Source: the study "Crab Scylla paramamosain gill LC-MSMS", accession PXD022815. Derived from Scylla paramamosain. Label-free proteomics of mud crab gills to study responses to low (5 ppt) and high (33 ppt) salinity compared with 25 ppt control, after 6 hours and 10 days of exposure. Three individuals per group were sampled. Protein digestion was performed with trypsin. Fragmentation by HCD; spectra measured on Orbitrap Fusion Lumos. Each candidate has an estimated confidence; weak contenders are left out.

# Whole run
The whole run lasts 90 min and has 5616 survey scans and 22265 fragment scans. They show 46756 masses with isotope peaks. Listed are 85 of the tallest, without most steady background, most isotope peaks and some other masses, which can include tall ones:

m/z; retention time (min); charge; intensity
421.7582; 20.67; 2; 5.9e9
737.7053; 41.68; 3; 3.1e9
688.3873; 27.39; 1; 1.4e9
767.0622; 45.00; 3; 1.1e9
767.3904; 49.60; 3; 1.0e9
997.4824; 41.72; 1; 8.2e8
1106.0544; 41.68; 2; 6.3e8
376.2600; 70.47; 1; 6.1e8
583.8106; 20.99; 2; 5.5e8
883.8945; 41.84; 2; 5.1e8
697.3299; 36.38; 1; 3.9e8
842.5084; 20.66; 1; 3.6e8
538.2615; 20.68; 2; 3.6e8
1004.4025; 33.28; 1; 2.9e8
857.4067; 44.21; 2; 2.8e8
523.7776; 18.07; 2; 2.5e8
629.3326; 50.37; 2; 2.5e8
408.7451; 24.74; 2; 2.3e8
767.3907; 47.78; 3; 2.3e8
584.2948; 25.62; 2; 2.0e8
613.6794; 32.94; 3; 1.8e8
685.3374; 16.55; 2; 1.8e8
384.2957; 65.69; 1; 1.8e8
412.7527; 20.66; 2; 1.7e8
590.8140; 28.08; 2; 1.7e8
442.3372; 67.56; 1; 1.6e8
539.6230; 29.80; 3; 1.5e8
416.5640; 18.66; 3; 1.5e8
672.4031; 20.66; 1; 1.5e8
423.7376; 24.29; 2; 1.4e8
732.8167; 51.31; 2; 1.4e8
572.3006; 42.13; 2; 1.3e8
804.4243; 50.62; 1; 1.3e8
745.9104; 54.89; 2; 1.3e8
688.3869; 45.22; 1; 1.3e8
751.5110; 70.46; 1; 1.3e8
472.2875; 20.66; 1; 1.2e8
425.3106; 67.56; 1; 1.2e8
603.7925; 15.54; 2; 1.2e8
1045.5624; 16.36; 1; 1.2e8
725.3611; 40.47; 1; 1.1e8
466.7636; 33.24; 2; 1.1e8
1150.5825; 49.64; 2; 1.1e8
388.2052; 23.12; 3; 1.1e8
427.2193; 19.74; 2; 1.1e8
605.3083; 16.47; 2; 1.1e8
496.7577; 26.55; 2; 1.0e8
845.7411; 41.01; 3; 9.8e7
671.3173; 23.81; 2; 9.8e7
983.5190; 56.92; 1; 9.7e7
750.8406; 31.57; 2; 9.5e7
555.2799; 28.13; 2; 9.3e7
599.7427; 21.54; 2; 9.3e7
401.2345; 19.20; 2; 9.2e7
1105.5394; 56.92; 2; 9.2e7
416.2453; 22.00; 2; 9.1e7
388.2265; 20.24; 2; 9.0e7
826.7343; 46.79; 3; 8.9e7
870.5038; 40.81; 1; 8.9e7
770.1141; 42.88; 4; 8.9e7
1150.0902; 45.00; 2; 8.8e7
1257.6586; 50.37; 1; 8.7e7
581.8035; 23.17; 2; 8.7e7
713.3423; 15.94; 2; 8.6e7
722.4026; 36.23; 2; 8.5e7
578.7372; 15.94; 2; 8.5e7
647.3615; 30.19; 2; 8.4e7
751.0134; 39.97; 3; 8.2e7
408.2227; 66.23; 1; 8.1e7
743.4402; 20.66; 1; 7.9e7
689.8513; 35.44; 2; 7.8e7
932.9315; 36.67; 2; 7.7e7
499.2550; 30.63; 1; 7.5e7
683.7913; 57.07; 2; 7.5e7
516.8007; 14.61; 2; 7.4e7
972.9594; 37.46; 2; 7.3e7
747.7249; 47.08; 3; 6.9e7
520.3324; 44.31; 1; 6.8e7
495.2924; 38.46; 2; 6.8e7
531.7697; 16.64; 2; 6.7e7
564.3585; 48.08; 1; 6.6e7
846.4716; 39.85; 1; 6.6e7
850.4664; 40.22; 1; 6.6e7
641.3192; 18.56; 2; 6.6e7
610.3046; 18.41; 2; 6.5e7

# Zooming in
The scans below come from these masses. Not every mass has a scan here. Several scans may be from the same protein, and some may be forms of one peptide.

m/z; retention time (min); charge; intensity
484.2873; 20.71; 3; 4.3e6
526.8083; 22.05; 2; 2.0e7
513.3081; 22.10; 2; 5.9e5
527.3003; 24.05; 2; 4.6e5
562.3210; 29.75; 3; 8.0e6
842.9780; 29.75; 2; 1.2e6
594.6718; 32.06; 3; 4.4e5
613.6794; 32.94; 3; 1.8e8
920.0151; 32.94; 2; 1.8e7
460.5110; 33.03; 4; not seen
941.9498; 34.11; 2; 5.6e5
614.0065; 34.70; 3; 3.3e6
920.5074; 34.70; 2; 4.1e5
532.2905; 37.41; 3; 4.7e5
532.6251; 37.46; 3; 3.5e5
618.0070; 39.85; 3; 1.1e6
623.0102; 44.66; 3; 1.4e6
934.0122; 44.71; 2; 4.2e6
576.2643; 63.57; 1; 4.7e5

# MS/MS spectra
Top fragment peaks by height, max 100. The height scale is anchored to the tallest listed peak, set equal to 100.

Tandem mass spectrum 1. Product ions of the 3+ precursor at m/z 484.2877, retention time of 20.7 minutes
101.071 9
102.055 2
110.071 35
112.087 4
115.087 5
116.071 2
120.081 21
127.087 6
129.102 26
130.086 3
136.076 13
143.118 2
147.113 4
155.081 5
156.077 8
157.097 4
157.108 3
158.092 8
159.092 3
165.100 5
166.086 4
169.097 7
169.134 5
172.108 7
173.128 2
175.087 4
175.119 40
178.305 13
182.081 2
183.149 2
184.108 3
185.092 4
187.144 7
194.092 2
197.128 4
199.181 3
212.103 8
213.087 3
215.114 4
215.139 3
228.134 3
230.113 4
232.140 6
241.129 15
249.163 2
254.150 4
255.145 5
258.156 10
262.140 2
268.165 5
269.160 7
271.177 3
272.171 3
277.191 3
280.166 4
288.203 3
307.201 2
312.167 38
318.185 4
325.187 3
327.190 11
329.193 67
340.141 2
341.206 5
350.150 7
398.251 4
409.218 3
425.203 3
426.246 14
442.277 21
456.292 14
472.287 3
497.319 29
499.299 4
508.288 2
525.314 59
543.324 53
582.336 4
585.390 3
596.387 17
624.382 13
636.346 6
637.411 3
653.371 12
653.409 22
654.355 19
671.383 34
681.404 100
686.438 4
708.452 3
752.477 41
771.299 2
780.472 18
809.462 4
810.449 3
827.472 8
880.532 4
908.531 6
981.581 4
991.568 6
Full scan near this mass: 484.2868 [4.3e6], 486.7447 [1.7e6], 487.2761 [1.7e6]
Peptide: TRPAVVGVQTLPGR (0.99)
Annotation: [(101.071, "Q immonium"), (112.087, "R-NH3 immonium"), (127.087, "int. PG-CO"), (129.102, "int. VG-CO"), (155.081, "int. PG"), (157.097, "int. VG"), (157.108, "y1-H2O"), (158.092, "y1-NH3"), (165.100, "y3++"), (169.097, "int. PA"), (175.119, "y1"), (187.144, "int. TL-CO"), (197.128, "int. TL-H2O"), (212.103, "int. QT-H2O"), (215.114, "y2-NH3"), (215.139, "int. TL"), (228.134, "int. VQ"), (230.113, "int. QT"), (232.140, "y2"), (241.129, "b2-NH3"), (258.156, "b2"), (268.165, "int. PAV"), (312.167, "y3-NH3"), (327.190, "y6-H2O++"), (329.193, "y3"), (341.206, "b7++"), (398.251, "a4"), (409.218, "b4-NH3"), (426.246, "b4"), (442.277, "y4"), (497.319, "a5"), (508.288, "b5-NH3"), (525.314, "b5"), (543.324, "y5"), (596.387, "a6"), (624.382, "b6"), (653.371, "y6-H2O"), (653.409, "a7"), (654.355, "y6-NH3"), (671.383, "y6"), (681.404, "b7"), (752.477, "a8"), (780.472, "b8"), (809.462, "y8-H2O"), (810.449, "y8-NH3"), (827.472, "y8"), (880.532, "a9"), (908.531, "b9"), (991.568, "b10-H2O")]

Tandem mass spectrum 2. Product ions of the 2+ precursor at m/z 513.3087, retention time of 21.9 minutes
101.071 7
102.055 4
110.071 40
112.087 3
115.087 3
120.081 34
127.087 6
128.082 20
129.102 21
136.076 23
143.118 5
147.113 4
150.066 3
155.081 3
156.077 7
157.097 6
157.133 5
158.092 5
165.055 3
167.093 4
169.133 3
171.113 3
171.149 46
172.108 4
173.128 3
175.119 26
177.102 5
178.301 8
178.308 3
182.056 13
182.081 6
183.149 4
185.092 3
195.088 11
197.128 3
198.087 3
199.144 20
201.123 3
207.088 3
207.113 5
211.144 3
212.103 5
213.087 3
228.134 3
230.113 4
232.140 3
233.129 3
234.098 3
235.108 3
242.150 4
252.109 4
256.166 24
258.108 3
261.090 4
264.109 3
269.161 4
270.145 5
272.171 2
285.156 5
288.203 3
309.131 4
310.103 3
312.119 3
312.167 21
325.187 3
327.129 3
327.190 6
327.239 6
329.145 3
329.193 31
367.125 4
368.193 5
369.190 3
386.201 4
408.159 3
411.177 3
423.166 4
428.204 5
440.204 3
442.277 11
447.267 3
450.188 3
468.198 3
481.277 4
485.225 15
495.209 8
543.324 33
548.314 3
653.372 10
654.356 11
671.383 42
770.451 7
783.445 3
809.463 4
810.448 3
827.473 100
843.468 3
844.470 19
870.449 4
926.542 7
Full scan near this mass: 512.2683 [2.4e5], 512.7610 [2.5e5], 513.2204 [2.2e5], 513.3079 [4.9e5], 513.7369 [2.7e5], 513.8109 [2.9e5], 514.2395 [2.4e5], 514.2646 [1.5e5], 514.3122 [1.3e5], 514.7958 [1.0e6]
Compared with scan 1, this peptide measures about 425.24 Da lighter. Shared peaks include that scan's y1, y2, y3, y4, y5, y6 and y8. Shifted by that mass: scan 1's b6 to 199.144 (b2 here), b7 to 256.166 (b3 here).
Peptide: VVGVQTLPGR (0.99)
Annotation: [(101.071, "Q immonium"), (112.087, "R-NH3 immonium"), (127.087, "int. PG-CO"), (129.102, "int. VG-CO"), (155.081, "int. PG"), (157.097, "int. VG"), (158.092, "y1-NH3"), (171.149, "a2"), (175.119, "y1"), (183.149, "int. LP-CO"), (199.144, "b2"), (211.144, "int. LP"), (212.103, "int. QT-H2O"), (228.134, "int. VQ"), (230.113, "int. QT"), (232.140, "y2"), (256.166, "b3"), (285.156, "int. GVQ"), (312.167, "y3-NH3"), (327.190, "y6-H2O++"), (329.193, "y3"), (386.201, "int. GVQT"), (442.277, "y4"), (543.324, "y5"), (653.372, "y6-H2O"), (654.356, "y6-NH3"), (671.383, "y6"), (770.451, "y7"), (809.463, "y8-H2O"), (810.448, "y8-NH3"), (827.473, "y8"), (926.542, "y9")]

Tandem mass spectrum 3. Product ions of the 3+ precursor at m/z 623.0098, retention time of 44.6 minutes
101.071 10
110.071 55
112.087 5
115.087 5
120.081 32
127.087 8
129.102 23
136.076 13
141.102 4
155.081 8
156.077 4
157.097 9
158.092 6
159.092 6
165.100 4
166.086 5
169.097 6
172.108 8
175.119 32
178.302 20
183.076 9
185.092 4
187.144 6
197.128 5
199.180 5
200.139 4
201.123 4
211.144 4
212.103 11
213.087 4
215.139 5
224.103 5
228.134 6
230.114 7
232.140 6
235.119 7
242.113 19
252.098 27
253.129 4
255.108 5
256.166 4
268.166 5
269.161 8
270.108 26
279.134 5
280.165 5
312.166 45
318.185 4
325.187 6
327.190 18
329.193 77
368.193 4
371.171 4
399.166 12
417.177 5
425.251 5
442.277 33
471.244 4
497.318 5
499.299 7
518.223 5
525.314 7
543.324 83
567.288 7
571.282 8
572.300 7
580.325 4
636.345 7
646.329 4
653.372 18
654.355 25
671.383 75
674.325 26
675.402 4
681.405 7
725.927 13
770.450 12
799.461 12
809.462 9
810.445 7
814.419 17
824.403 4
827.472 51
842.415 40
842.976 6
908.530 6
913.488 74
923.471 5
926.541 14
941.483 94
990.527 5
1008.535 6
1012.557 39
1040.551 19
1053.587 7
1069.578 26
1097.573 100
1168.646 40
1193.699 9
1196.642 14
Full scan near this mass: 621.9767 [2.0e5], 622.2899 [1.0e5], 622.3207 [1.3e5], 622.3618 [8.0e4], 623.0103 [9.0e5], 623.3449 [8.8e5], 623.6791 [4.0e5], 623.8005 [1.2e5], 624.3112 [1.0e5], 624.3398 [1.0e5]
Relative to scan 1, this peptide measures about 416.17 Da heavier. Shared peaks include that scan's y1, y2, y3, y3++, y4, y5, y6 and y8. Shifted by that mass: that scan's b2 to 674.325 (b6 here), b4 to 842.415 (b8 here), b5 to 941.483 (b9 here), b6 to 1040.551 (b10 here), b7 to 1097.573 (b11 here).
Peptide: [+27.9949]-GPSFTRPAVVGVQTLPGR (0.85)
Annotation: [(101.071, "Q immonium"), (112.087, "R-NH3 immonium"), (120.081, "F immonium"), (129.102, "int. VG-CO"), (141.102, "int. PA-CO"), (155.081, "a2"), (157.097, "int. VG"), (158.092, "y1-NH3"), (165.100, "y3++"), (169.097, "int. PA"), (175.119, "y1"), (183.076, "b2"), (185.092, "int. PS"), (187.144, "int. TL-CO"), (197.128, "int. TL-H2O"), (200.139, "int. VQ-CO"), (211.144, "int. LP"), (212.103, "int. QT-H2O"), (215.139, "int. TL"), (228.134, "int. VQ"), (230.114, "int. QT"), (232.140, "y2"), (242.113, "a3"), (252.098, "b3-H2O"), (256.166, "int. VVG"), (268.166, "int. PAV"), (270.108, "b3"), (312.166, "y3-NH3"), (327.190, "y6-H2O++"), (329.193, "y3"), (399.166, "b4-H2O"), (417.177, "b4"), (425.251, "y4-NH3"), (442.277, "y4"), (471.244, "b9++"), (518.223, "b5"), (525.314, "y5-H2O"), (543.324, "y5"), (646.329, "a6"), (653.372, "y6-H2O"), (654.355, "y6-NH3"), (671.383, "y6"), (674.325, "b6"), (675.402, "y13++"), (725.927, "y14++"), (770.450, "y7"), (799.461, "y15++"), (809.462, "y8-H2O"), (810.445, "y8-NH3"), (814.419, "a8"), (824.403, "b8-H2O"), (827.472, "y8"), (842.415, "b8"), (842.976, "y16++"), (908.530, "y9-H2O"), (913.488, "a9"), (923.471, "b9-H2O"), (926.541, "y9"), (941.483, "b9"), (1012.557, "a10"), (1040.551, "b10"), (1069.578, "a11"), (1097.573, "b11"), (1168.646, "a12"), (1193.699, "y12"), (1196.642, "b12")]

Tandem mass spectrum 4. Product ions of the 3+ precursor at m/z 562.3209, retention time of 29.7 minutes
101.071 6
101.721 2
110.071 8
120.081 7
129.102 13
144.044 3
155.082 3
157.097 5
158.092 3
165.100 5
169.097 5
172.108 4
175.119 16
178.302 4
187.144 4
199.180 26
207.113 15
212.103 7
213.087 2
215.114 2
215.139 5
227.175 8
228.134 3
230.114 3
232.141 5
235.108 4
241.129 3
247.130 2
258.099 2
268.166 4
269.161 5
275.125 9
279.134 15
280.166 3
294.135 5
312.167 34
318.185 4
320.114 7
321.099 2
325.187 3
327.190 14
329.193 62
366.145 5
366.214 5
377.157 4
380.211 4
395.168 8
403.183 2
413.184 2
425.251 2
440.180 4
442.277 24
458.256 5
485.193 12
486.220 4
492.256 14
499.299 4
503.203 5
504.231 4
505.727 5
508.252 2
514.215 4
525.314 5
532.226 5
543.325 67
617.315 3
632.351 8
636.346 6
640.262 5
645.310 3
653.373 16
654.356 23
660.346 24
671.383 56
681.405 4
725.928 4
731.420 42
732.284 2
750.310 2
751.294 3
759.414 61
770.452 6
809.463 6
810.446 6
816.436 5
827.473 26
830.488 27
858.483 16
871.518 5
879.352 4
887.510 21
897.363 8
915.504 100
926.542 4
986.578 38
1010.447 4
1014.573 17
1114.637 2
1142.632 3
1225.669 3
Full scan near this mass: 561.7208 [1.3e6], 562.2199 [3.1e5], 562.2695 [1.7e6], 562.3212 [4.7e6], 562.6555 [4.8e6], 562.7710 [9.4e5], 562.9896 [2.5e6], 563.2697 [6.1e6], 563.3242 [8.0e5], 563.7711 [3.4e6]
Against scan 1, the neutral mass is about 234.10 Da heavier. Shared peaks include that scan's y1, y2, y3, y3++, y4, y5, y6 and y8. Moved by the same mass: that scan's b2 to 492.256 (b4 here), b4 to 660.346 (b6 here), b5 to 759.414 (b7 here), b6 to 858.483 (b8 here), b7 to 915.504 (b9 here).
Peptide: SFTRPAVVGVQTLPGR (0.99)
Annotation: [(101.071, "Q immonium"), (120.081, "F immonium"), (129.102, "int. VG-CO"), (155.082, "int. PG"), (157.097, "int. VG"), (158.092, "y1-NH3"), (165.100, "y3++"), (169.097, "int. PA"), (175.119, "y1"), (187.144, "int. TL-CO"), (207.113, "a2"), (212.103, "int. QT-H2O"), (215.114, "y2-NH3"), (215.139, "int. TL"), (228.134, "int. VQ"), (230.114, "int. QT"), (232.141, "y2"), (235.108, "b2"), (268.166, "int. PAV"), (312.167, "y3-NH3"), (327.190, "y6-H2O++"), (329.193, "y3"), (380.211, "b7++"), (425.251, "y4-NH3"), (442.277, "y4"), (458.256, "b9++"), (492.256, "b4"), (525.314, "y5-H2O"), (543.325, "y5"), (632.351, "a6"), (653.373, "y6-H2O"), (654.356, "y6-NH3"), (660.346, "b6"), (671.383, "y6"), (725.928, "y14++"), (731.420, "a7"), (759.414, "b7"), (770.452, "y7"), (809.463, "y8-H2O"), (810.446, "y8-NH3"), (827.473, "y8"), (830.488, "a8"), (858.483, "b8"), (887.510, "a9"), (915.504, "b9"), (926.542, "y9"), (986.578, "a10"), (1014.573, "b10"), (1114.637, "a11"), (1142.632, "b11"), (1225.669, "b12-H2O")]

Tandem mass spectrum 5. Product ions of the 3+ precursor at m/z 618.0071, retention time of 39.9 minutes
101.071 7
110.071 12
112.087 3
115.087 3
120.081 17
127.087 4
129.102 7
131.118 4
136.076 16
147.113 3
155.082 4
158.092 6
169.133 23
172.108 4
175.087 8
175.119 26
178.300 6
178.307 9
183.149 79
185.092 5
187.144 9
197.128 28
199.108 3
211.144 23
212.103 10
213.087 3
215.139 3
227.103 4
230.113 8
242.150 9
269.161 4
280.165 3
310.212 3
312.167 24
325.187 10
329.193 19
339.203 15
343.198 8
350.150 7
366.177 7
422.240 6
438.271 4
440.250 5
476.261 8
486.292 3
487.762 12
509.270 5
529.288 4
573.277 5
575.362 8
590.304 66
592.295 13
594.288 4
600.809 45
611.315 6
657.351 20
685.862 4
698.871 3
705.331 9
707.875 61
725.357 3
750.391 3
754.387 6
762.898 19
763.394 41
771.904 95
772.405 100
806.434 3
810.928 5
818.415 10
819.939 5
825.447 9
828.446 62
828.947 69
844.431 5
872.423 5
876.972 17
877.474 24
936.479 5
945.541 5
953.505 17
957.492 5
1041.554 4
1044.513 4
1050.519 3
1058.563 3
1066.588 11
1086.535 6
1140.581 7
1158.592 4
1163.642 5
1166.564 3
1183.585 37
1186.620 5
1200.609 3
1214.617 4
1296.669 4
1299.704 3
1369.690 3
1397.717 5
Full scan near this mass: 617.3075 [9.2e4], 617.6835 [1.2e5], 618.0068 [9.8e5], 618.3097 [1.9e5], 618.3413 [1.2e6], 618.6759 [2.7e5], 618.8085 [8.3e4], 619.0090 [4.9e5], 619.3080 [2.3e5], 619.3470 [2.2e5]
Peptide: VPIQTLPERLDNFPGR (0.99)
Annotation: [(101.071, "Q immonium"), (112.087, "R-NH3 immonium"), (120.081, "F immonium"), (127.087, "int. PG-CO"), (155.082, "int. PG"), (158.092, "y1-NH3"), (169.133, "a2"), (175.119, "y1"), (183.149, "int. PI-CO"), (187.144, "int. TL-CO"), (197.128, "b2"), (199.108, "int. PE-CO"), (211.144, "int. PI"), (212.103, "int. QT-H2O"), (215.139, "int. TL"), (227.103, "int. PE"), (230.113, "int. QT"), (242.150, "int. IQ"), (310.212, "b3"), (312.167, "y3-NH3"), (325.187, "int. IQT-H2O"), (329.193, "y3"), (339.203, "int. PIQ"), (343.198, "int. IQT"), (438.271, "b4"), (440.250, "int. PIQT"), (476.261, "y4"), (487.762, "y8++"), (573.277, "y5-NH3"), (590.304, "y5"), (592.295, "y10-NH3++"), (600.809, "y10++"), (611.315, "int. PERLD"), (657.351, "y11++"), (698.871, "y12-H2O++"), (705.331, "y6"), (707.875, "y12++"), (725.357, "int. PERLDN"), (762.898, "y13-H2O++"), (763.394, "y13-NH3++"), (771.904, "y13++"), (772.405, "y13++ isotope"), (818.415, "y7"), (819.939, "y14-NH3++"), (828.446, "y14++"), (828.947, "y14++ isotope"), (876.972, "y15++"), (877.474, "y15++ isotope"), (957.492, "y8-NH3"), (1086.535, "y9-NH3"), (1183.585, "y10-NH3"), (1200.609, "y10"), (1296.669, "y11-NH3"), (1397.717, "y12-NH3")]

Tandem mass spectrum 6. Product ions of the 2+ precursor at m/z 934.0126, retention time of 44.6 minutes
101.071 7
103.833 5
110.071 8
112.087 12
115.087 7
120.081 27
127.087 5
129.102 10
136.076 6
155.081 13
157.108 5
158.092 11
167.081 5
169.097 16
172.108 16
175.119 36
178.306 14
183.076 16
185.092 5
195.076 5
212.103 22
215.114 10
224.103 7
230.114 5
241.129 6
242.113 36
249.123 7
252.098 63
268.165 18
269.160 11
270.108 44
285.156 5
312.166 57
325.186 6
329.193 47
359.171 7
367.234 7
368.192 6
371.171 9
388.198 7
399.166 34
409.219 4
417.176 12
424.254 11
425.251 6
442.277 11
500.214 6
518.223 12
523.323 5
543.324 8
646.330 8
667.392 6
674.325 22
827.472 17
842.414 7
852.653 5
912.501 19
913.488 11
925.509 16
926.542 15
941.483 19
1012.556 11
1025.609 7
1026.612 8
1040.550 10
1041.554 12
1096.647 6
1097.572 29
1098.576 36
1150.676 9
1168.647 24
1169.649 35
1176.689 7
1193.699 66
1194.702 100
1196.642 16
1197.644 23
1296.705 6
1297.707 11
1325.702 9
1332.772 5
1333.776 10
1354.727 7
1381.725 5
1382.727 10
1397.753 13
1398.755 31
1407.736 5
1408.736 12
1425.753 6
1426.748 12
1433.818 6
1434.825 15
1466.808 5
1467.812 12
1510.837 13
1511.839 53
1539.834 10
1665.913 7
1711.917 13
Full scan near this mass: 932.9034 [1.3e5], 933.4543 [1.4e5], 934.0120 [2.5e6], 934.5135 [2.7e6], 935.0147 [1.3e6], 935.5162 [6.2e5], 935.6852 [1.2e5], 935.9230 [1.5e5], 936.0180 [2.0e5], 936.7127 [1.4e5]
Same neutral mass as scan 3, at another charge and at about the same time. Shared peaks include that scan's b12, y1, y3, y4, y5, y8, y9 and y12.
Peptide: [+27.9949]-GPSFTRPAVVGVQTLPGR (0.90)
Annotation: [(101.071, "Q immonium"), (112.087, "R-NH3 immonium"), (120.081, "F immonium"), (155.081, "a2"), (157.108, "y1-H2O"), (158.092, "y1-NH3"), (167.081, "int. PS-H2O"), (169.097, "int. PA"), (175.119, "y1"), (183.076, "b2"), (185.092, "int. PS"), (212.103, "int. QT-H2O"), (215.114, "y2-NH3"), (230.114, "int. QT"), (242.113, "a3"), (249.123, "int. FT"), (252.098, "b3-H2O"), (268.165, "int. PAV"), (270.108, "b3"), (285.156, "int. GVQ"), (312.166, "y3-NH3"), (329.193, "y3"), (367.234, "int. PAVV"), (399.166, "b4-H2O"), (417.176, "b4"), (424.254, "int. PAVVG"), (425.251, "y4-NH3"), (442.277, "y4"), (500.214, "b5-H2O"), (518.223, "b5"), (523.323, "int. PAVVGV"), (543.324, "y5"), (646.330, "a6"), (674.325, "b6"), (827.472, "y8"), (842.414, "b8"), (913.488, "a9"), (926.542, "y9"), (941.483, "b9"), (1012.556, "a10"), (1025.609, "y10"), (1026.612, "y10 isotope"), (1040.550, "b10"), (1041.554, "b10 isotope"), (1096.647, "y11"), (1097.572, "b11"), (1098.576, "b11 isotope"), (1168.647, "a12"), (1193.699, "y12"), (1196.642, "b12"), (1197.644, "b12 isotope"), (1332.772, "y13-NH3"), (1397.753, "a14"), (1407.736, "b14-H2O"), (1425.753, "b14"), (1433.818, "y14-NH3")]

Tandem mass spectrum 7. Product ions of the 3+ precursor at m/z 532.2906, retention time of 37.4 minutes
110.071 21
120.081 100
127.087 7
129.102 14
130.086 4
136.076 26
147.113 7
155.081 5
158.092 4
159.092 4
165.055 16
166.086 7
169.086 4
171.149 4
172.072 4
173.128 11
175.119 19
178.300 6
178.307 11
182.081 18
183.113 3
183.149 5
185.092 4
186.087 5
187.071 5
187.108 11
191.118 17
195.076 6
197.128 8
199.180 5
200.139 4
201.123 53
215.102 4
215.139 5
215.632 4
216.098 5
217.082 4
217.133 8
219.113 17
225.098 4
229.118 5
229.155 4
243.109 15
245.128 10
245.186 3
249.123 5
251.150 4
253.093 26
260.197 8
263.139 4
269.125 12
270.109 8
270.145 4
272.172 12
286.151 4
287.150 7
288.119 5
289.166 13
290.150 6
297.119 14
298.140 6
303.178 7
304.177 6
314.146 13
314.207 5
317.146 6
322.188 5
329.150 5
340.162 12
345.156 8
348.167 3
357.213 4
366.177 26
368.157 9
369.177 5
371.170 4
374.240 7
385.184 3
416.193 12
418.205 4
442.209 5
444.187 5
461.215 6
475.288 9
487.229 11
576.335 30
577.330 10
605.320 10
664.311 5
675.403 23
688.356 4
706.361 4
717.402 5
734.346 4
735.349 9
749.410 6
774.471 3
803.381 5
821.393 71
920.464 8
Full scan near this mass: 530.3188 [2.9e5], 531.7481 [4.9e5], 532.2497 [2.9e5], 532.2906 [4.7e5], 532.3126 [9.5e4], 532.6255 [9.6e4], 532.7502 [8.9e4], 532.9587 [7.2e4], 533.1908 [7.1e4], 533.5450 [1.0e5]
Peptide: FRGPFTDVVTSQLK (0.99)
Annotation: [(120.081, "F immonium"), (129.102, "y1-H2O"), (130.086, "y1-NH3"), (147.113, "y1"), (260.197, "y2"), (287.150, "b2-NH3"), (304.177, "b2"), (317.146, "int. TSQ"), (475.288, "y4"), (576.335, "y5"), (605.320, "b5"), (675.403, "y6"), (688.356, "b6-H2O"), (706.361, "b6"), (774.471, "y7"), (803.381, "b7-H2O"), (821.393, "b7"), (920.464, "b8")]

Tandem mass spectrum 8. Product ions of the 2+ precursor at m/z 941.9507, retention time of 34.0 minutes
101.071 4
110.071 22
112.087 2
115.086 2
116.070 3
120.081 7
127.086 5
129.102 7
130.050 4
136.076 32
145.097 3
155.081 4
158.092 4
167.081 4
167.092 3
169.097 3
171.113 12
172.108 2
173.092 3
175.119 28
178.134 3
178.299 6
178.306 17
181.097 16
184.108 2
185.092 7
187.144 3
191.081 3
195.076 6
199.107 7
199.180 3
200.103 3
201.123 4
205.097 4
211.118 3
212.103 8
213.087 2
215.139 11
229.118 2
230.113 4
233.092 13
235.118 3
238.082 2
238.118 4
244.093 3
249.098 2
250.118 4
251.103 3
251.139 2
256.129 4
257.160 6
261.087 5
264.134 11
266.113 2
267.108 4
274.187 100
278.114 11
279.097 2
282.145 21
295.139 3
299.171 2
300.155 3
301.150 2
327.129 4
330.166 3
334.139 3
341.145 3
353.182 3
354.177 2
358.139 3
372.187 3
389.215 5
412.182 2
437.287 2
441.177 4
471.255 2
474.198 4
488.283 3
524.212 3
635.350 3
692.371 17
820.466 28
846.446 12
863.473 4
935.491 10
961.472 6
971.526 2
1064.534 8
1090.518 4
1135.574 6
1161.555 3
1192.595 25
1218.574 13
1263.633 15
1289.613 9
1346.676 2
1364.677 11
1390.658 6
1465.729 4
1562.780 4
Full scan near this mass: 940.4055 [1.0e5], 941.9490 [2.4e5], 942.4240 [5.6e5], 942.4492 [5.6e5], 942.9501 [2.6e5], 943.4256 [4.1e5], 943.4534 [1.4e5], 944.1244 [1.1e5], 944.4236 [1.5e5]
Peptide: no confident match

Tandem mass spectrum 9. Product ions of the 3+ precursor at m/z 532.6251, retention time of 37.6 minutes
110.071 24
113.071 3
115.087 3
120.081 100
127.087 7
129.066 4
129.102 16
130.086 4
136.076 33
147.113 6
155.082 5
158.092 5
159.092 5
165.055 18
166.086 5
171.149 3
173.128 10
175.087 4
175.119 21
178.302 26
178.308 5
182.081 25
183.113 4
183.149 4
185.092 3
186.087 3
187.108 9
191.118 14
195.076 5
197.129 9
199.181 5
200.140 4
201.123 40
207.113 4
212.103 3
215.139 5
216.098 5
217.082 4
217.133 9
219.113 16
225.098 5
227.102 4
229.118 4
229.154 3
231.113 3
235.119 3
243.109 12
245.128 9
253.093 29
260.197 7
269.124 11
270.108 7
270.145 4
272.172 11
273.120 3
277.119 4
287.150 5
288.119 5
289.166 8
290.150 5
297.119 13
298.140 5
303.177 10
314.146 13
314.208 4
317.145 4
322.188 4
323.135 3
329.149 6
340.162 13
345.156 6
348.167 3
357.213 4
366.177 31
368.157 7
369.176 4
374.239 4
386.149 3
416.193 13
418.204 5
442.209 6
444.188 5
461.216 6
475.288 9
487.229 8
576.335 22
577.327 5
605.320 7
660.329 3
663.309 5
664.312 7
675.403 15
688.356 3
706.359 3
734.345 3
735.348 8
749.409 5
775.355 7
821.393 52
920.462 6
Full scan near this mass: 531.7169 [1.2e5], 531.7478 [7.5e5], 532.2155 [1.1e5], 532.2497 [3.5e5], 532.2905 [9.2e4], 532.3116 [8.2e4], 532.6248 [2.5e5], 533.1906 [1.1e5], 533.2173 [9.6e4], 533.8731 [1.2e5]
Peptide: FRGPFTDVVTSQLK with an M+1 precursor (0.99)
Annotation: [(120.081, "F immonium"), (129.102, "y1-H2O"), (130.086, "y1-NH3"), (147.113, "y1"), (260.197, "y2"), (287.150, "b2-NH3"), (317.145, "int. TSQ"), (475.288, "y4"), (576.335, "y5"), (577.327, "a5"), (605.320, "b5"), (675.403, "y6"), (688.356, "b6-H2O"), (821.393, "b7"), (920.462, "b8")]

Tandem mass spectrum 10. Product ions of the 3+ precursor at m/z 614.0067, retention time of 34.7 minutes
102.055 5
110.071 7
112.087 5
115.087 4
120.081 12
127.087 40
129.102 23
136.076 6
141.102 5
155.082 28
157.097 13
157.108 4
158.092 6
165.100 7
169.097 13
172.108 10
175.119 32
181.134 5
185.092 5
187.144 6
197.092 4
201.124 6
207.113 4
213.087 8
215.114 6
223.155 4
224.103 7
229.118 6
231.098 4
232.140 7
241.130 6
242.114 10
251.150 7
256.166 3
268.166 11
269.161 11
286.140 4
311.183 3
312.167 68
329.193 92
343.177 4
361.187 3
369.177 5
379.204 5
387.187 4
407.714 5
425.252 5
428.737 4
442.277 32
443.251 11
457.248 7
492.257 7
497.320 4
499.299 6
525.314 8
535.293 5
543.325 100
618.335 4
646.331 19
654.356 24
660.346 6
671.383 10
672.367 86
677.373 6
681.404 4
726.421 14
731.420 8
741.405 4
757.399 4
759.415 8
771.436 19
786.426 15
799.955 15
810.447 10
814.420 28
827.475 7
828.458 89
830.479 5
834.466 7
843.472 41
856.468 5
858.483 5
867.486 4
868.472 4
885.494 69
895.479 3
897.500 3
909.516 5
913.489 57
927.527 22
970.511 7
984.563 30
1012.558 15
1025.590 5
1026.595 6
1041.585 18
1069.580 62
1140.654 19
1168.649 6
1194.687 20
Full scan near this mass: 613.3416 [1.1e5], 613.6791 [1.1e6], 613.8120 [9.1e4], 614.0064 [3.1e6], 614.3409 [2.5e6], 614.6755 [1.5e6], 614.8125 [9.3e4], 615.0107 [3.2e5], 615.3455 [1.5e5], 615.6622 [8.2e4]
Compared with scan 3, this peptide measures about 27.01 Da lighter. Recurring here: that scan's y1, y2, y3, y3++, y4 and y5.
Peptide: GPSFTRPAVVGVQ[+0.9840]TLPGR (0.99)
Annotation: [(112.087, "R-NH3 immonium"), (120.081, "F immonium"), (127.087, "a2"), (129.102, "int. VG-CO"), (141.102, "int. PA-CO"), (155.082, "b2"), (157.097, "int. VG"), (157.108, "y1-H2O"), (158.092, "y1-NH3"), (165.100, "y3++"), (169.097, "int. PA"), (175.119, "y1"), (185.092, "int. PS"), (201.124, "int. VQ[+0.9840]-CO"), (213.087, "int. Q[+0.9840]T-H2O"), (215.114, "y2-NH3"), (224.103, "b3-H2O"), (229.118, "int. VQ[+0.9840]"), (231.098, "int. Q[+0.9840]T"), (232.140, "y2"), (242.114, "b3"), (256.166, "int. VVG"), (268.166, "int. PAV"), (286.140, "int. GVQ[+0.9840]"), (311.183, "y3-H2O"), (312.167, "y3-NH3"), (329.193, "y3"), (387.187, "int. GVQ[+0.9840]T"), (407.714, "b8++"), (425.252, "y4-NH3"), (442.277, "y4"), (443.251, "int. VQ[+0.9840]TL"), (457.248, "b9++"), (492.257, "int. SFTR"), (525.314, "y5-H2O"), (535.293, "b11++"), (543.325, "y5"), (618.335, "a6"), (646.331, "b6"), (654.356, "y6-H2O"), (672.367, "y6"), (726.421, "y14++"), (771.436, "y7"), (786.426, "a8"), (799.955, "y15++"), (810.447, "y8-H2O"), (814.420, "b8"), (828.458, "y8"), (834.466, "y16-H2O++"), (843.472, "y16++"), (885.494, "a9"), (895.479, "b9-H2O"), (909.516, "y9-H2O"), (913.489, "b9"), (927.527, "y9"), (984.563, "a10"), (1012.558, "b10"), (1026.595, "y10"), (1041.585, "a11"), (1069.580, "b11"), (1140.654, "a12"), (1168.649, "b12"), (1194.687, "y12")]

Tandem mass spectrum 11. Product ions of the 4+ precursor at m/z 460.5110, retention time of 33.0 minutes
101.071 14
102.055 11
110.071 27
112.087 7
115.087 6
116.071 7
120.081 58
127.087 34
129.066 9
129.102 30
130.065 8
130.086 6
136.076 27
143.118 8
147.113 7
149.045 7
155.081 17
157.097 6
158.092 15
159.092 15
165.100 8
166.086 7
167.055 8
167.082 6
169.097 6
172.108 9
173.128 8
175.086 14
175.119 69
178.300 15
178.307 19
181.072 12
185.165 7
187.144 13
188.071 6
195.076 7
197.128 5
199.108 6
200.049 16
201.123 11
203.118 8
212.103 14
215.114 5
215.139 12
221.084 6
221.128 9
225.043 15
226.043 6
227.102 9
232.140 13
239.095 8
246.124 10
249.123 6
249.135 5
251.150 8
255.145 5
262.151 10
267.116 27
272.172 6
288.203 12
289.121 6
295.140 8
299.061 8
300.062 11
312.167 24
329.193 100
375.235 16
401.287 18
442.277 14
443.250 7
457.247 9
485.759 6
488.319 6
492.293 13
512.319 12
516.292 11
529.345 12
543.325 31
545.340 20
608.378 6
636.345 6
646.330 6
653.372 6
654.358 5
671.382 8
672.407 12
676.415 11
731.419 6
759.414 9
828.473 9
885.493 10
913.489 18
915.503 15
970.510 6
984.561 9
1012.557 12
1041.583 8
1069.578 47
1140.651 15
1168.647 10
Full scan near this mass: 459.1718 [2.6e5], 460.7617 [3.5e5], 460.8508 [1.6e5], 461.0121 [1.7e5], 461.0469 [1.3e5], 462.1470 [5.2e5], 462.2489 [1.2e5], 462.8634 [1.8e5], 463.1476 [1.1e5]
Relative to scan 10, the neutral mass is about 0.98 Da lighter. Shared peaks include scan 10's b11, b12, y1, y2, y3, y3++, y4 and y5. Shifted by that mass: scan 10's y6 to 671.382.
Peptide: GPSFTRPAVVGVQTLPGR (0.99)
Annotation: [(101.071, "Q immonium"), (112.087, "R-NH3 immonium"), (120.081, "F immonium"), (127.087, "a2"), (155.081, "b2"), (158.092, "y1-NH3"), (165.100, "y3++"), (175.119, "y1"), (215.114, "y2-NH3"), (232.140, "y2"), (312.167, "y3-NH3"), (329.193, "y3"), (442.277, "y4"), (457.247, "b9++"), (543.325, "y5"), (646.330, "b6"), (653.372, "y6-H2O"), (654.358, "y6-NH3"), (671.382, "y6"), (885.493, "a9"), (913.489, "b9"), (984.561, "a10"), (1012.557, "b10"), (1041.583, "a11"), (1069.578, "b11"), (1140.651, "a12"), (1168.647, "b12")]

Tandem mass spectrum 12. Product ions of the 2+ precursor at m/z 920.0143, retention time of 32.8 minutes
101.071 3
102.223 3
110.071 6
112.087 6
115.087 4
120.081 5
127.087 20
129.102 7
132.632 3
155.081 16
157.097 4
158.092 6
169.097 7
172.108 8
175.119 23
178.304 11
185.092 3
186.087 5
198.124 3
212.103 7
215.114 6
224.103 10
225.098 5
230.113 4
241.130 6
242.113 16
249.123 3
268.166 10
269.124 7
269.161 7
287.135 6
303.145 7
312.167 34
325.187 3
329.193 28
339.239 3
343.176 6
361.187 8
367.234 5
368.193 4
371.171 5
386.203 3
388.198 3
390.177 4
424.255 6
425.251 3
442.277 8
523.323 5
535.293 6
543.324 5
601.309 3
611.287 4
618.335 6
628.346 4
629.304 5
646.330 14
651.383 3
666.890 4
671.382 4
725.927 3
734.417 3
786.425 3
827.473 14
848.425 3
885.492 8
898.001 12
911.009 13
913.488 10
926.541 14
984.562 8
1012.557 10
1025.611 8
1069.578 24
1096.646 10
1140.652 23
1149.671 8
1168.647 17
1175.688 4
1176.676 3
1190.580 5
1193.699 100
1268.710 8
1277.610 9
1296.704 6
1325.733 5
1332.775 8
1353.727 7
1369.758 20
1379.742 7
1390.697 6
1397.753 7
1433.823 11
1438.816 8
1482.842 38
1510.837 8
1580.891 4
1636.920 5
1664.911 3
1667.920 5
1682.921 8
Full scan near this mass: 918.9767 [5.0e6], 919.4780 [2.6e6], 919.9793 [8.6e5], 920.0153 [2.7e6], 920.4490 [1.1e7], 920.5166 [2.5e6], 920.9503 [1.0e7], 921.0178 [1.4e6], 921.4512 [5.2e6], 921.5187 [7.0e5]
Same neutral mass as scan 11, in a different charge state and at about the same time. The peaks in common include scan 11's b10, b11, b12, y1, y3, y4, y5 and y6.
Peptide: GPSFTRPAVVGVQTLPGR (0.99)
Annotation: [(101.071, "Q immonium"), (112.087, "R-NH3 immonium"), (120.081, "F immonium"), (127.087, "a2"), (129.102, "int. VG-CO"), (155.081, "b2"), (157.097, "int. VG"), (158.092, "y1-NH3"), (169.097, "int. PA"), (175.119, "y1"), (185.092, "int. PS"), (212.103, "int. QT-H2O"), (215.114, "y2-NH3"), (224.103, "b3-H2O"), (230.113, "int. QT"), (242.113, "b3"), (249.123, "int. FT"), (268.166, "int. PAV"), (312.167, "y3-NH3"), (329.193, "y3"), (367.234, "int. PAVV"), (371.171, "b4-H2O"), (386.203, "int. GVQT"), (424.255, "int. PAVVG"), (425.251, "y4-NH3"), (442.277, "y4"), (523.323, "int. PAVVGV"), (535.293, "b11++"), (543.324, "y5"), (618.335, "a6"), (629.304, "b6-NH3"), (646.330, "b6"), (666.890, "y13-NH3++"), (671.382, "y6"), (725.927, "y14++"), (827.473, "y8"), (885.492, "a9"), (911.009, "precursor-H2O++"), (913.488, "b9"), (926.541, "y9"), (984.562, "a10"), (1012.557, "b10"), (1025.611, "y10"), (1069.578, "b11"), (1096.646, "y11"), (1140.652, "a12"), (1168.647, "b12"), (1175.688, "y12-H2O"), (1176.676, "y12-NH3"), (1193.699, "y12"), (1268.710, "a13"), (1296.704, "b13"), (1332.775, "y13-NH3"), (1369.758, "a14"), (1379.742, "b14-H2O"), (1397.753, "b14"), (1433.823, "y14-NH3"), (1482.842, "a15"), (1510.837, "b15"), (1580.891, "y15-NH3"), (1636.920, "a17"), (1664.911, "b17"), (1667.920, "y16-NH3")]

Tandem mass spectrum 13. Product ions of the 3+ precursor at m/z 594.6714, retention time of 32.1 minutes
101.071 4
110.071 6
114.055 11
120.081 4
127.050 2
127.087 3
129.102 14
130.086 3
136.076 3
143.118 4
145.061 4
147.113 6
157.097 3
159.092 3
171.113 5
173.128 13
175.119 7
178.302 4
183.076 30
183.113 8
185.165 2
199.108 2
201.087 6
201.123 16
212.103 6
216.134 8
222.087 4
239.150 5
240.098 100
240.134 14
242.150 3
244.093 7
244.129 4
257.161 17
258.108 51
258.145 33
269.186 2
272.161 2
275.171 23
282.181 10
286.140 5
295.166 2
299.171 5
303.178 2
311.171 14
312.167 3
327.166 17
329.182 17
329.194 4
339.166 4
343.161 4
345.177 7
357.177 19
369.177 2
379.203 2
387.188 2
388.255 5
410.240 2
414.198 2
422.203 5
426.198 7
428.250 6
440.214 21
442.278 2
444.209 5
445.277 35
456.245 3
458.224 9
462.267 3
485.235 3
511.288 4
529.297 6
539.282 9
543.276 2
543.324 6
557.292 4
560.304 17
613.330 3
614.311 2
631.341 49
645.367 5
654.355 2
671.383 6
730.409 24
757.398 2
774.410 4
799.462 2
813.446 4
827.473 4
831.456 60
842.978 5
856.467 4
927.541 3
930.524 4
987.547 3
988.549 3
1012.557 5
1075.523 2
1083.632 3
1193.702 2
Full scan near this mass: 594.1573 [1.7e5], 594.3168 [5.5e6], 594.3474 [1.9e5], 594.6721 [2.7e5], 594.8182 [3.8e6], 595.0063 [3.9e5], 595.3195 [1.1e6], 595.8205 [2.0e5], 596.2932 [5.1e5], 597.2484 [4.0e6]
Against scan 12, this peptide measures about 57.02 Da lighter. Recurring here: scan 12's y1, y3, y4, y5, y6, y8 and y12. Moved by the same mass: that scan's b9 to 856.467 (b8 here), b11 to 1012.557 (b10 here).
Peptide: PSFTRPAVVGVQTLPGR (0.90)
Annotation: [(101.071, "Q immonium"), (120.081, "F immonium"), (157.097, "a2"), (175.119, "y1"), (312.167, "y3-NH3"), (329.194, "y3"), (379.203, "b7++"), (442.278, "y4"), (543.324, "y5"), (654.355, "y6-NH3"), (671.383, "y6"), (757.398, "b7"), (799.462, "y15++"), (827.473, "y8"), (842.978, "y16++"), (856.467, "b8"), (1012.557, "b10"), (1193.702, "y12")]

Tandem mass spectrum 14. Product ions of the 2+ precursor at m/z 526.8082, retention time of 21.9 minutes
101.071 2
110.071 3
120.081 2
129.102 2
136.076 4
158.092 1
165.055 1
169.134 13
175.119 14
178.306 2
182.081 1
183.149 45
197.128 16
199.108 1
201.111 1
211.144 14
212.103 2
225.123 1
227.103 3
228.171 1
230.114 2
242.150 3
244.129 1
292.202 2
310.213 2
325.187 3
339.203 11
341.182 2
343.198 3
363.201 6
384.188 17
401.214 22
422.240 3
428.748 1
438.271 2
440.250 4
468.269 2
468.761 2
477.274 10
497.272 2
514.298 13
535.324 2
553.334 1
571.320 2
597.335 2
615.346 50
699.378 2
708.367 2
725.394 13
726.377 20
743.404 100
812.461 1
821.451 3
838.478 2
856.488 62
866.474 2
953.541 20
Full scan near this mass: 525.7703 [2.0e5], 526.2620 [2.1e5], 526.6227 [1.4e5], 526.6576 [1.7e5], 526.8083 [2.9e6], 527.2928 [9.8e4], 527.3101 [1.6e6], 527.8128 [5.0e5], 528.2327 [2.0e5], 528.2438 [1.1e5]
Compared with scan 5, this peptide measures about 799.40 Da lighter. The peaks in common include that scan's b2, b3, b4 and y1. Shifted by that mass, divided by the ion's charge: that scan's y10 to 401.214 (y3 here), y14++ to 428.748 (y7++ here), y15++ to 477.274 (y8++ here).
Peptide: VPIQTLPER (0.99)
Annotation: [(101.071, "Q immonium"), (158.092, "y1-NH3"), (169.134, "a2"), (175.119, "y1"), (183.149, "int. PI-CO"), (197.128, "b2"), (199.108, "int. PE-CO"), (211.144, "int. PI"), (212.103, "int. QT-H2O"), (227.103, "int. PE"), (230.114, "int. QT"), (242.150, "int. IQ"), (292.202, "b3-H2O"), (310.213, "b3"), (325.187, "int. IQT-H2O"), (339.203, "int. PIQ"), (343.198, "int. IQT"), (363.201, "y6-H2O++"), (384.188, "y3-NH3"), (401.214, "y3"), (428.748, "y7++"), (438.271, "b4"), (440.250, "int. PIQT"), (468.269, "y8-H2O++"), (468.761, "y8-NH3++"), (477.274, "y8++"), (497.272, "y4-NH3"), (514.298, "y4"), (553.334, "int. PIQTL"), (597.335, "y5-H2O"), (615.346, "y5"), (725.394, "y6-H2O"), (726.377, "y6-NH3"), (743.404, "y6"), (838.478, "y7-H2O"), (856.488, "y7"), (953.541, "y8")]

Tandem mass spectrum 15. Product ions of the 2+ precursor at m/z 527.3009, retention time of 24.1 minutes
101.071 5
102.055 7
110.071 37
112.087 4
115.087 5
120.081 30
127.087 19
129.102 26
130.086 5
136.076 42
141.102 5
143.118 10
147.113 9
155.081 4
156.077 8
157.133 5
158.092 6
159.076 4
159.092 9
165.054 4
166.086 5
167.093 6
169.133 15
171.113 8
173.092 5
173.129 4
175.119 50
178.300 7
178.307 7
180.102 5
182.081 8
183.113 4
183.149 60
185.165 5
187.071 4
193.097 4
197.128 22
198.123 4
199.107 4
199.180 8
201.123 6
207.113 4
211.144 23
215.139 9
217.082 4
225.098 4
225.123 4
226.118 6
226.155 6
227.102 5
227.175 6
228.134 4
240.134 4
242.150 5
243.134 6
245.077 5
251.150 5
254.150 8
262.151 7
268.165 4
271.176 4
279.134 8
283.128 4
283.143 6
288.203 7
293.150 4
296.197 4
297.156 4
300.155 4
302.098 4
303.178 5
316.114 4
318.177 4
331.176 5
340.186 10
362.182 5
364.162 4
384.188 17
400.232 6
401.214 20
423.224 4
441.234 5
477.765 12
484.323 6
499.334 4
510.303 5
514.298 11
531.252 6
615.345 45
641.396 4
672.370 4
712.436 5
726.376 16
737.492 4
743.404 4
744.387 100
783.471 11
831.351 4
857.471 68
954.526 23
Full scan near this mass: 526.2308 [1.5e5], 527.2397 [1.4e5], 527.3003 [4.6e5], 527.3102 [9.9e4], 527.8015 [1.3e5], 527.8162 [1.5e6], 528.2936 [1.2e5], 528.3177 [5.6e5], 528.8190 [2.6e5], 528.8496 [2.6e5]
Relative to scan 14, this peptide measures about 0.99 Da heavier. The peaks in common include that scan's b2, y1, y3, y4 and y5. Moved by the same mass, divided by the ion's charge: scan 14's y6 to 744.387, y7 to 857.471, y8 to 954.526, y8++ to 477.765.
Peptide: VPIQ[+0.9840]TLPER (0.99)
Annotation: [(102.055, "E immonium"), (112.087, "R-NH3 immonium"), (158.092, "y1-NH3"), (169.133, "a2"), (175.119, "y1"), (197.128, "b2"), (340.186, "int. PIQ[+0.9840]"), (384.188, "y3-NH3"), (401.214, "y3"), (441.234, "int. PIQ[+0.9840]T"), (477.765, "y8++"), (514.298, "y4"), (615.345, "y5"), (726.376, "y6-H2O"), (744.387, "y6"), (857.471, "y7"), (954.526, "y8")]

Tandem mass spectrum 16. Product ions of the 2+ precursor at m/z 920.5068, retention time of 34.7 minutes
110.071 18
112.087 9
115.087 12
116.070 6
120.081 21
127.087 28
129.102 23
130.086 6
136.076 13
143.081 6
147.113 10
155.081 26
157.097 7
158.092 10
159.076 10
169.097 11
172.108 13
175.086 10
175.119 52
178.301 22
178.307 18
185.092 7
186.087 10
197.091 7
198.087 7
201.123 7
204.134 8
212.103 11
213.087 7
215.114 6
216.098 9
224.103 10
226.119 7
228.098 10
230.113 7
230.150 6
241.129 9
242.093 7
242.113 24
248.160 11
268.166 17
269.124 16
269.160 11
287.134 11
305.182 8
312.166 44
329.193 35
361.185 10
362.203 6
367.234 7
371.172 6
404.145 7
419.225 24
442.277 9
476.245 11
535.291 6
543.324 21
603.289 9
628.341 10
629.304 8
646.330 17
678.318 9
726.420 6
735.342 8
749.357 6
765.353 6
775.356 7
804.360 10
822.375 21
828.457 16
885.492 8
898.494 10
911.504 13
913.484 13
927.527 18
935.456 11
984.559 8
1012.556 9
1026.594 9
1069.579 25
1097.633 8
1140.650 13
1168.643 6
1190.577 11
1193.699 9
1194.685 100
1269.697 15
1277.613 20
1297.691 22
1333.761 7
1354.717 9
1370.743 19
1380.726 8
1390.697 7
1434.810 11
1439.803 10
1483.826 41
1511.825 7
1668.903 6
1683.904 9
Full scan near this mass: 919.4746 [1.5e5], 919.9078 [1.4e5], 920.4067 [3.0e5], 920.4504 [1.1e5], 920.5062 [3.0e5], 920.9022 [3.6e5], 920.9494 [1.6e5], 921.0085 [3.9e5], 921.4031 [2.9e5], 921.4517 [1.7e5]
Same neutral mass as scan 10, at another charge and at about the same time. Shared peaks include that scan's y3, y4, y5, y8, y9, y10, y12 and y14++.
Peptide: GPSFTRPAVVGVQ[+0.9840]TLPGR (0.99)
Annotation: [(112.087, "R-NH3 immonium"), (120.081, "F immonium"), (127.087, "a2"), (129.102, "int. VG-CO"), (155.081, "b2"), (157.097, "int. VG"), (158.092, "y1-NH3"), (169.097, "int. PA"), (175.119, "y1"), (185.092, "int. PS"), (215.114, "y2-NH3"), (224.103, "b3-H2O"), (242.113, "b3"), (268.166, "int. PAV"), (312.166, "y3-NH3"), (329.193, "y3"), (367.234, "int. PAVV"), (371.172, "b4-H2O"), (442.277, "y4"), (535.291, "b11++"), (543.324, "y5"), (629.304, "b6-NH3"), (646.330, "b6"), (726.420, "y14++"), (828.457, "y8"), (885.492, "a9"), (911.504, "precursor-H2O++"), (913.484, "b9"), (927.527, "y9"), (984.559, "a10"), (1012.556, "b10"), (1026.594, "y10"), (1069.579, "b11"), (1097.633, "y11"), (1140.650, "a12"), (1168.643, "b12"), (1194.685, "y12"), (1269.697, "a13"), (1297.691, "b13"), (1333.761, "y13-NH3"), (1380.726, "b14-H2O"), (1434.810, "y14-NH3"), (1483.826, "a15"), (1511.825, "b15"), (1668.903, "y16-NH3")]

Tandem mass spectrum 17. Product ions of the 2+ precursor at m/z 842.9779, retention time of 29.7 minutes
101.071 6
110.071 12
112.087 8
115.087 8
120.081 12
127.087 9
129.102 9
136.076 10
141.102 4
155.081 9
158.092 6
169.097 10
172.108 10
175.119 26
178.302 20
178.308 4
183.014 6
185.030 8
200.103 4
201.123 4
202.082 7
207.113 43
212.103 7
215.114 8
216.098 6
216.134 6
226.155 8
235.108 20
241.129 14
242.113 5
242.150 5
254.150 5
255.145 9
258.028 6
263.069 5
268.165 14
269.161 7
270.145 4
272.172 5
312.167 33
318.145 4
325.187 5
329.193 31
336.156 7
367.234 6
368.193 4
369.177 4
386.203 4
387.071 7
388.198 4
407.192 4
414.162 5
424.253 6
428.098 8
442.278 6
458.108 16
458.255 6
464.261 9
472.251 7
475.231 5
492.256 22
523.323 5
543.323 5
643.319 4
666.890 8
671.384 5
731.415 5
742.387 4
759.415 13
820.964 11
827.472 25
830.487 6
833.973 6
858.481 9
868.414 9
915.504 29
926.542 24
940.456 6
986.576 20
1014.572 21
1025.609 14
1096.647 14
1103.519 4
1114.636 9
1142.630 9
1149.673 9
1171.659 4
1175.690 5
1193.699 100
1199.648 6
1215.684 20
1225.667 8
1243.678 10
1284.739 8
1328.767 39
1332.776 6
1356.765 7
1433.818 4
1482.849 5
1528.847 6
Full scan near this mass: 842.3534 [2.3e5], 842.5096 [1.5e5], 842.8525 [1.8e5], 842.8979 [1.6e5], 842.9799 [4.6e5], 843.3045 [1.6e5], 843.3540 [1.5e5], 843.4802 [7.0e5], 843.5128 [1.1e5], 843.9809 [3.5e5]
Same neutral mass as scan 4, at another charge and at about the same time. Shared peaks include that scan's b11, y1, y3, y4, y5, y6, y8 and y9.
Peptide: SFTRPAVVGVQTLPGR (0.99)
Annotation: [(101.071, "Q immonium"), (112.087, "R-NH3 immonium"), (120.081, "F immonium"), (127.087, "int. PG-CO"), (141.102, "int. PA-CO"), (155.081, "int. PG"), (158.092, "y1-NH3"), (169.097, "int. PA"), (175.119, "y1"), (207.113, "a2"), (215.114, "y2-NH3"), (235.108, "b2"), (268.165, "int. PAV"), (312.167, "y3-NH3"), (318.145, "b3-H2O"), (329.193, "y3"), (336.156, "b3"), (367.234, "int. PAVV"), (386.203, "int. GVQT"), (424.253, "int. PAVVG"), (442.278, "y4"), (458.255, "b9++"), (464.261, "a4"), (475.231, "b4-NH3"), (492.256, "b4"), (523.323, "int. PAVVGV"), (543.323, "y5"), (643.319, "b6-NH3"), (666.890, "y13-NH3++"), (671.384, "y6"), (731.415, "a7"), (742.387, "b7-NH3"), (759.415, "b7"), (827.472, "y8"), (830.487, "a8"), (833.973, "precursor-H2O++"), (858.481, "b8"), (915.504, "b9"), (926.542, "y9"), (986.576, "a10"), (1014.572, "b10"), (1025.609, "y10"), (1096.647, "y11"), (1114.636, "a11"), (1142.630, "b11"), (1175.690, "y12-H2O"), (1193.699, "y12"), (1215.684, "a12"), (1225.667, "b12-H2O"), (1243.678, "b12"), (1328.767, "a13"), (1332.776, "y13-NH3"), (1356.765, "b13"), (1433.818, "y14-NH3")]

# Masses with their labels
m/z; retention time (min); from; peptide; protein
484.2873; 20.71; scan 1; TRPAVVGVQTLPGR; Uncharacterized protein (A0AAW0UYQ3)
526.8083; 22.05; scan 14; VPIQTLPER; Uncharacterized protein (A0AAW0UYQ3)
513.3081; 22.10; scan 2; VVGVQTLPGR; Uncharacterized protein (A0AAW0UYQ3)
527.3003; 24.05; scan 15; VPIQ[+0.9840]TLPER; Uncharacterized protein (A0AAW0UYQ3)
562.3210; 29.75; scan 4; SFTRPAVVGVQTLPGR; Uncharacterized protein (A0AAW0UYQ3)
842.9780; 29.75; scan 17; SFTRPAVVGVQTLPGR; Uncharacterized protein (A0AAW0UYQ3)
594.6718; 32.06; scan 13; PSFTRPAVVGVQTLPGR; Uncharacterized protein (A0AAW0UYQ3)
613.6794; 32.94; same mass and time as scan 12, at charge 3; GPSFTRPAVVGVQTLPGR; Uncharacterized protein (A0AAW0UYQ3)
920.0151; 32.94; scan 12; GPSFTRPAVVGVQTLPGR; Uncharacterized protein (A0AAW0UYQ3)
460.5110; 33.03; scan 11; GPSFTRPAVVGVQTLPGR; Uncharacterized protein (A0AAW0UYQ3)
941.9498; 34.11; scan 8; not assigned; -
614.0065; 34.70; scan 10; GPSFTRPAVVGVQ[+0.9840]TLPGR; Uncharacterized protein (A0AAW0UYQ3)
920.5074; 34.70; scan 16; GPSFTRPAVVGVQ[+0.9840]TLPGR; Uncharacterized protein (A0AAW0UYQ3)
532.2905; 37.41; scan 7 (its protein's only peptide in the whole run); FRGPFTDVVTSQLK; MSP domain-containing protein (A0AAW0T2V0) (rests on one peptide)
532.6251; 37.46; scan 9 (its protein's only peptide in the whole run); FRGPFTDVVTSQLK with an M+1 precursor; MSP domain-containing protein (A0AAW0T2V0) (rests on one peptide)
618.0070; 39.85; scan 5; VPIQTLPERLDNFPGR; Uncharacterized protein (A0AAW0UYQ3)
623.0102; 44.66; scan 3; [+27.9949]-GPSFTRPAVVGVQTLPGR; Uncharacterized protein (A0AAW0UYQ3)
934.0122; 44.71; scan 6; [+27.9949]-GPSFTRPAVVGVQTLPGR; Uncharacterized protein (A0AAW0UYQ3)
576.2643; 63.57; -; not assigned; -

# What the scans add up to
- Scans 1, 2, 3, 4, 5, 6, 10, 11, 12, 13, 14, 15, 16 and 17: 7 peptides of Uncharacterized protein (O3P69_007563, A0AAW0UYQ3). These scans cover residues 21-54 of its 132 residues.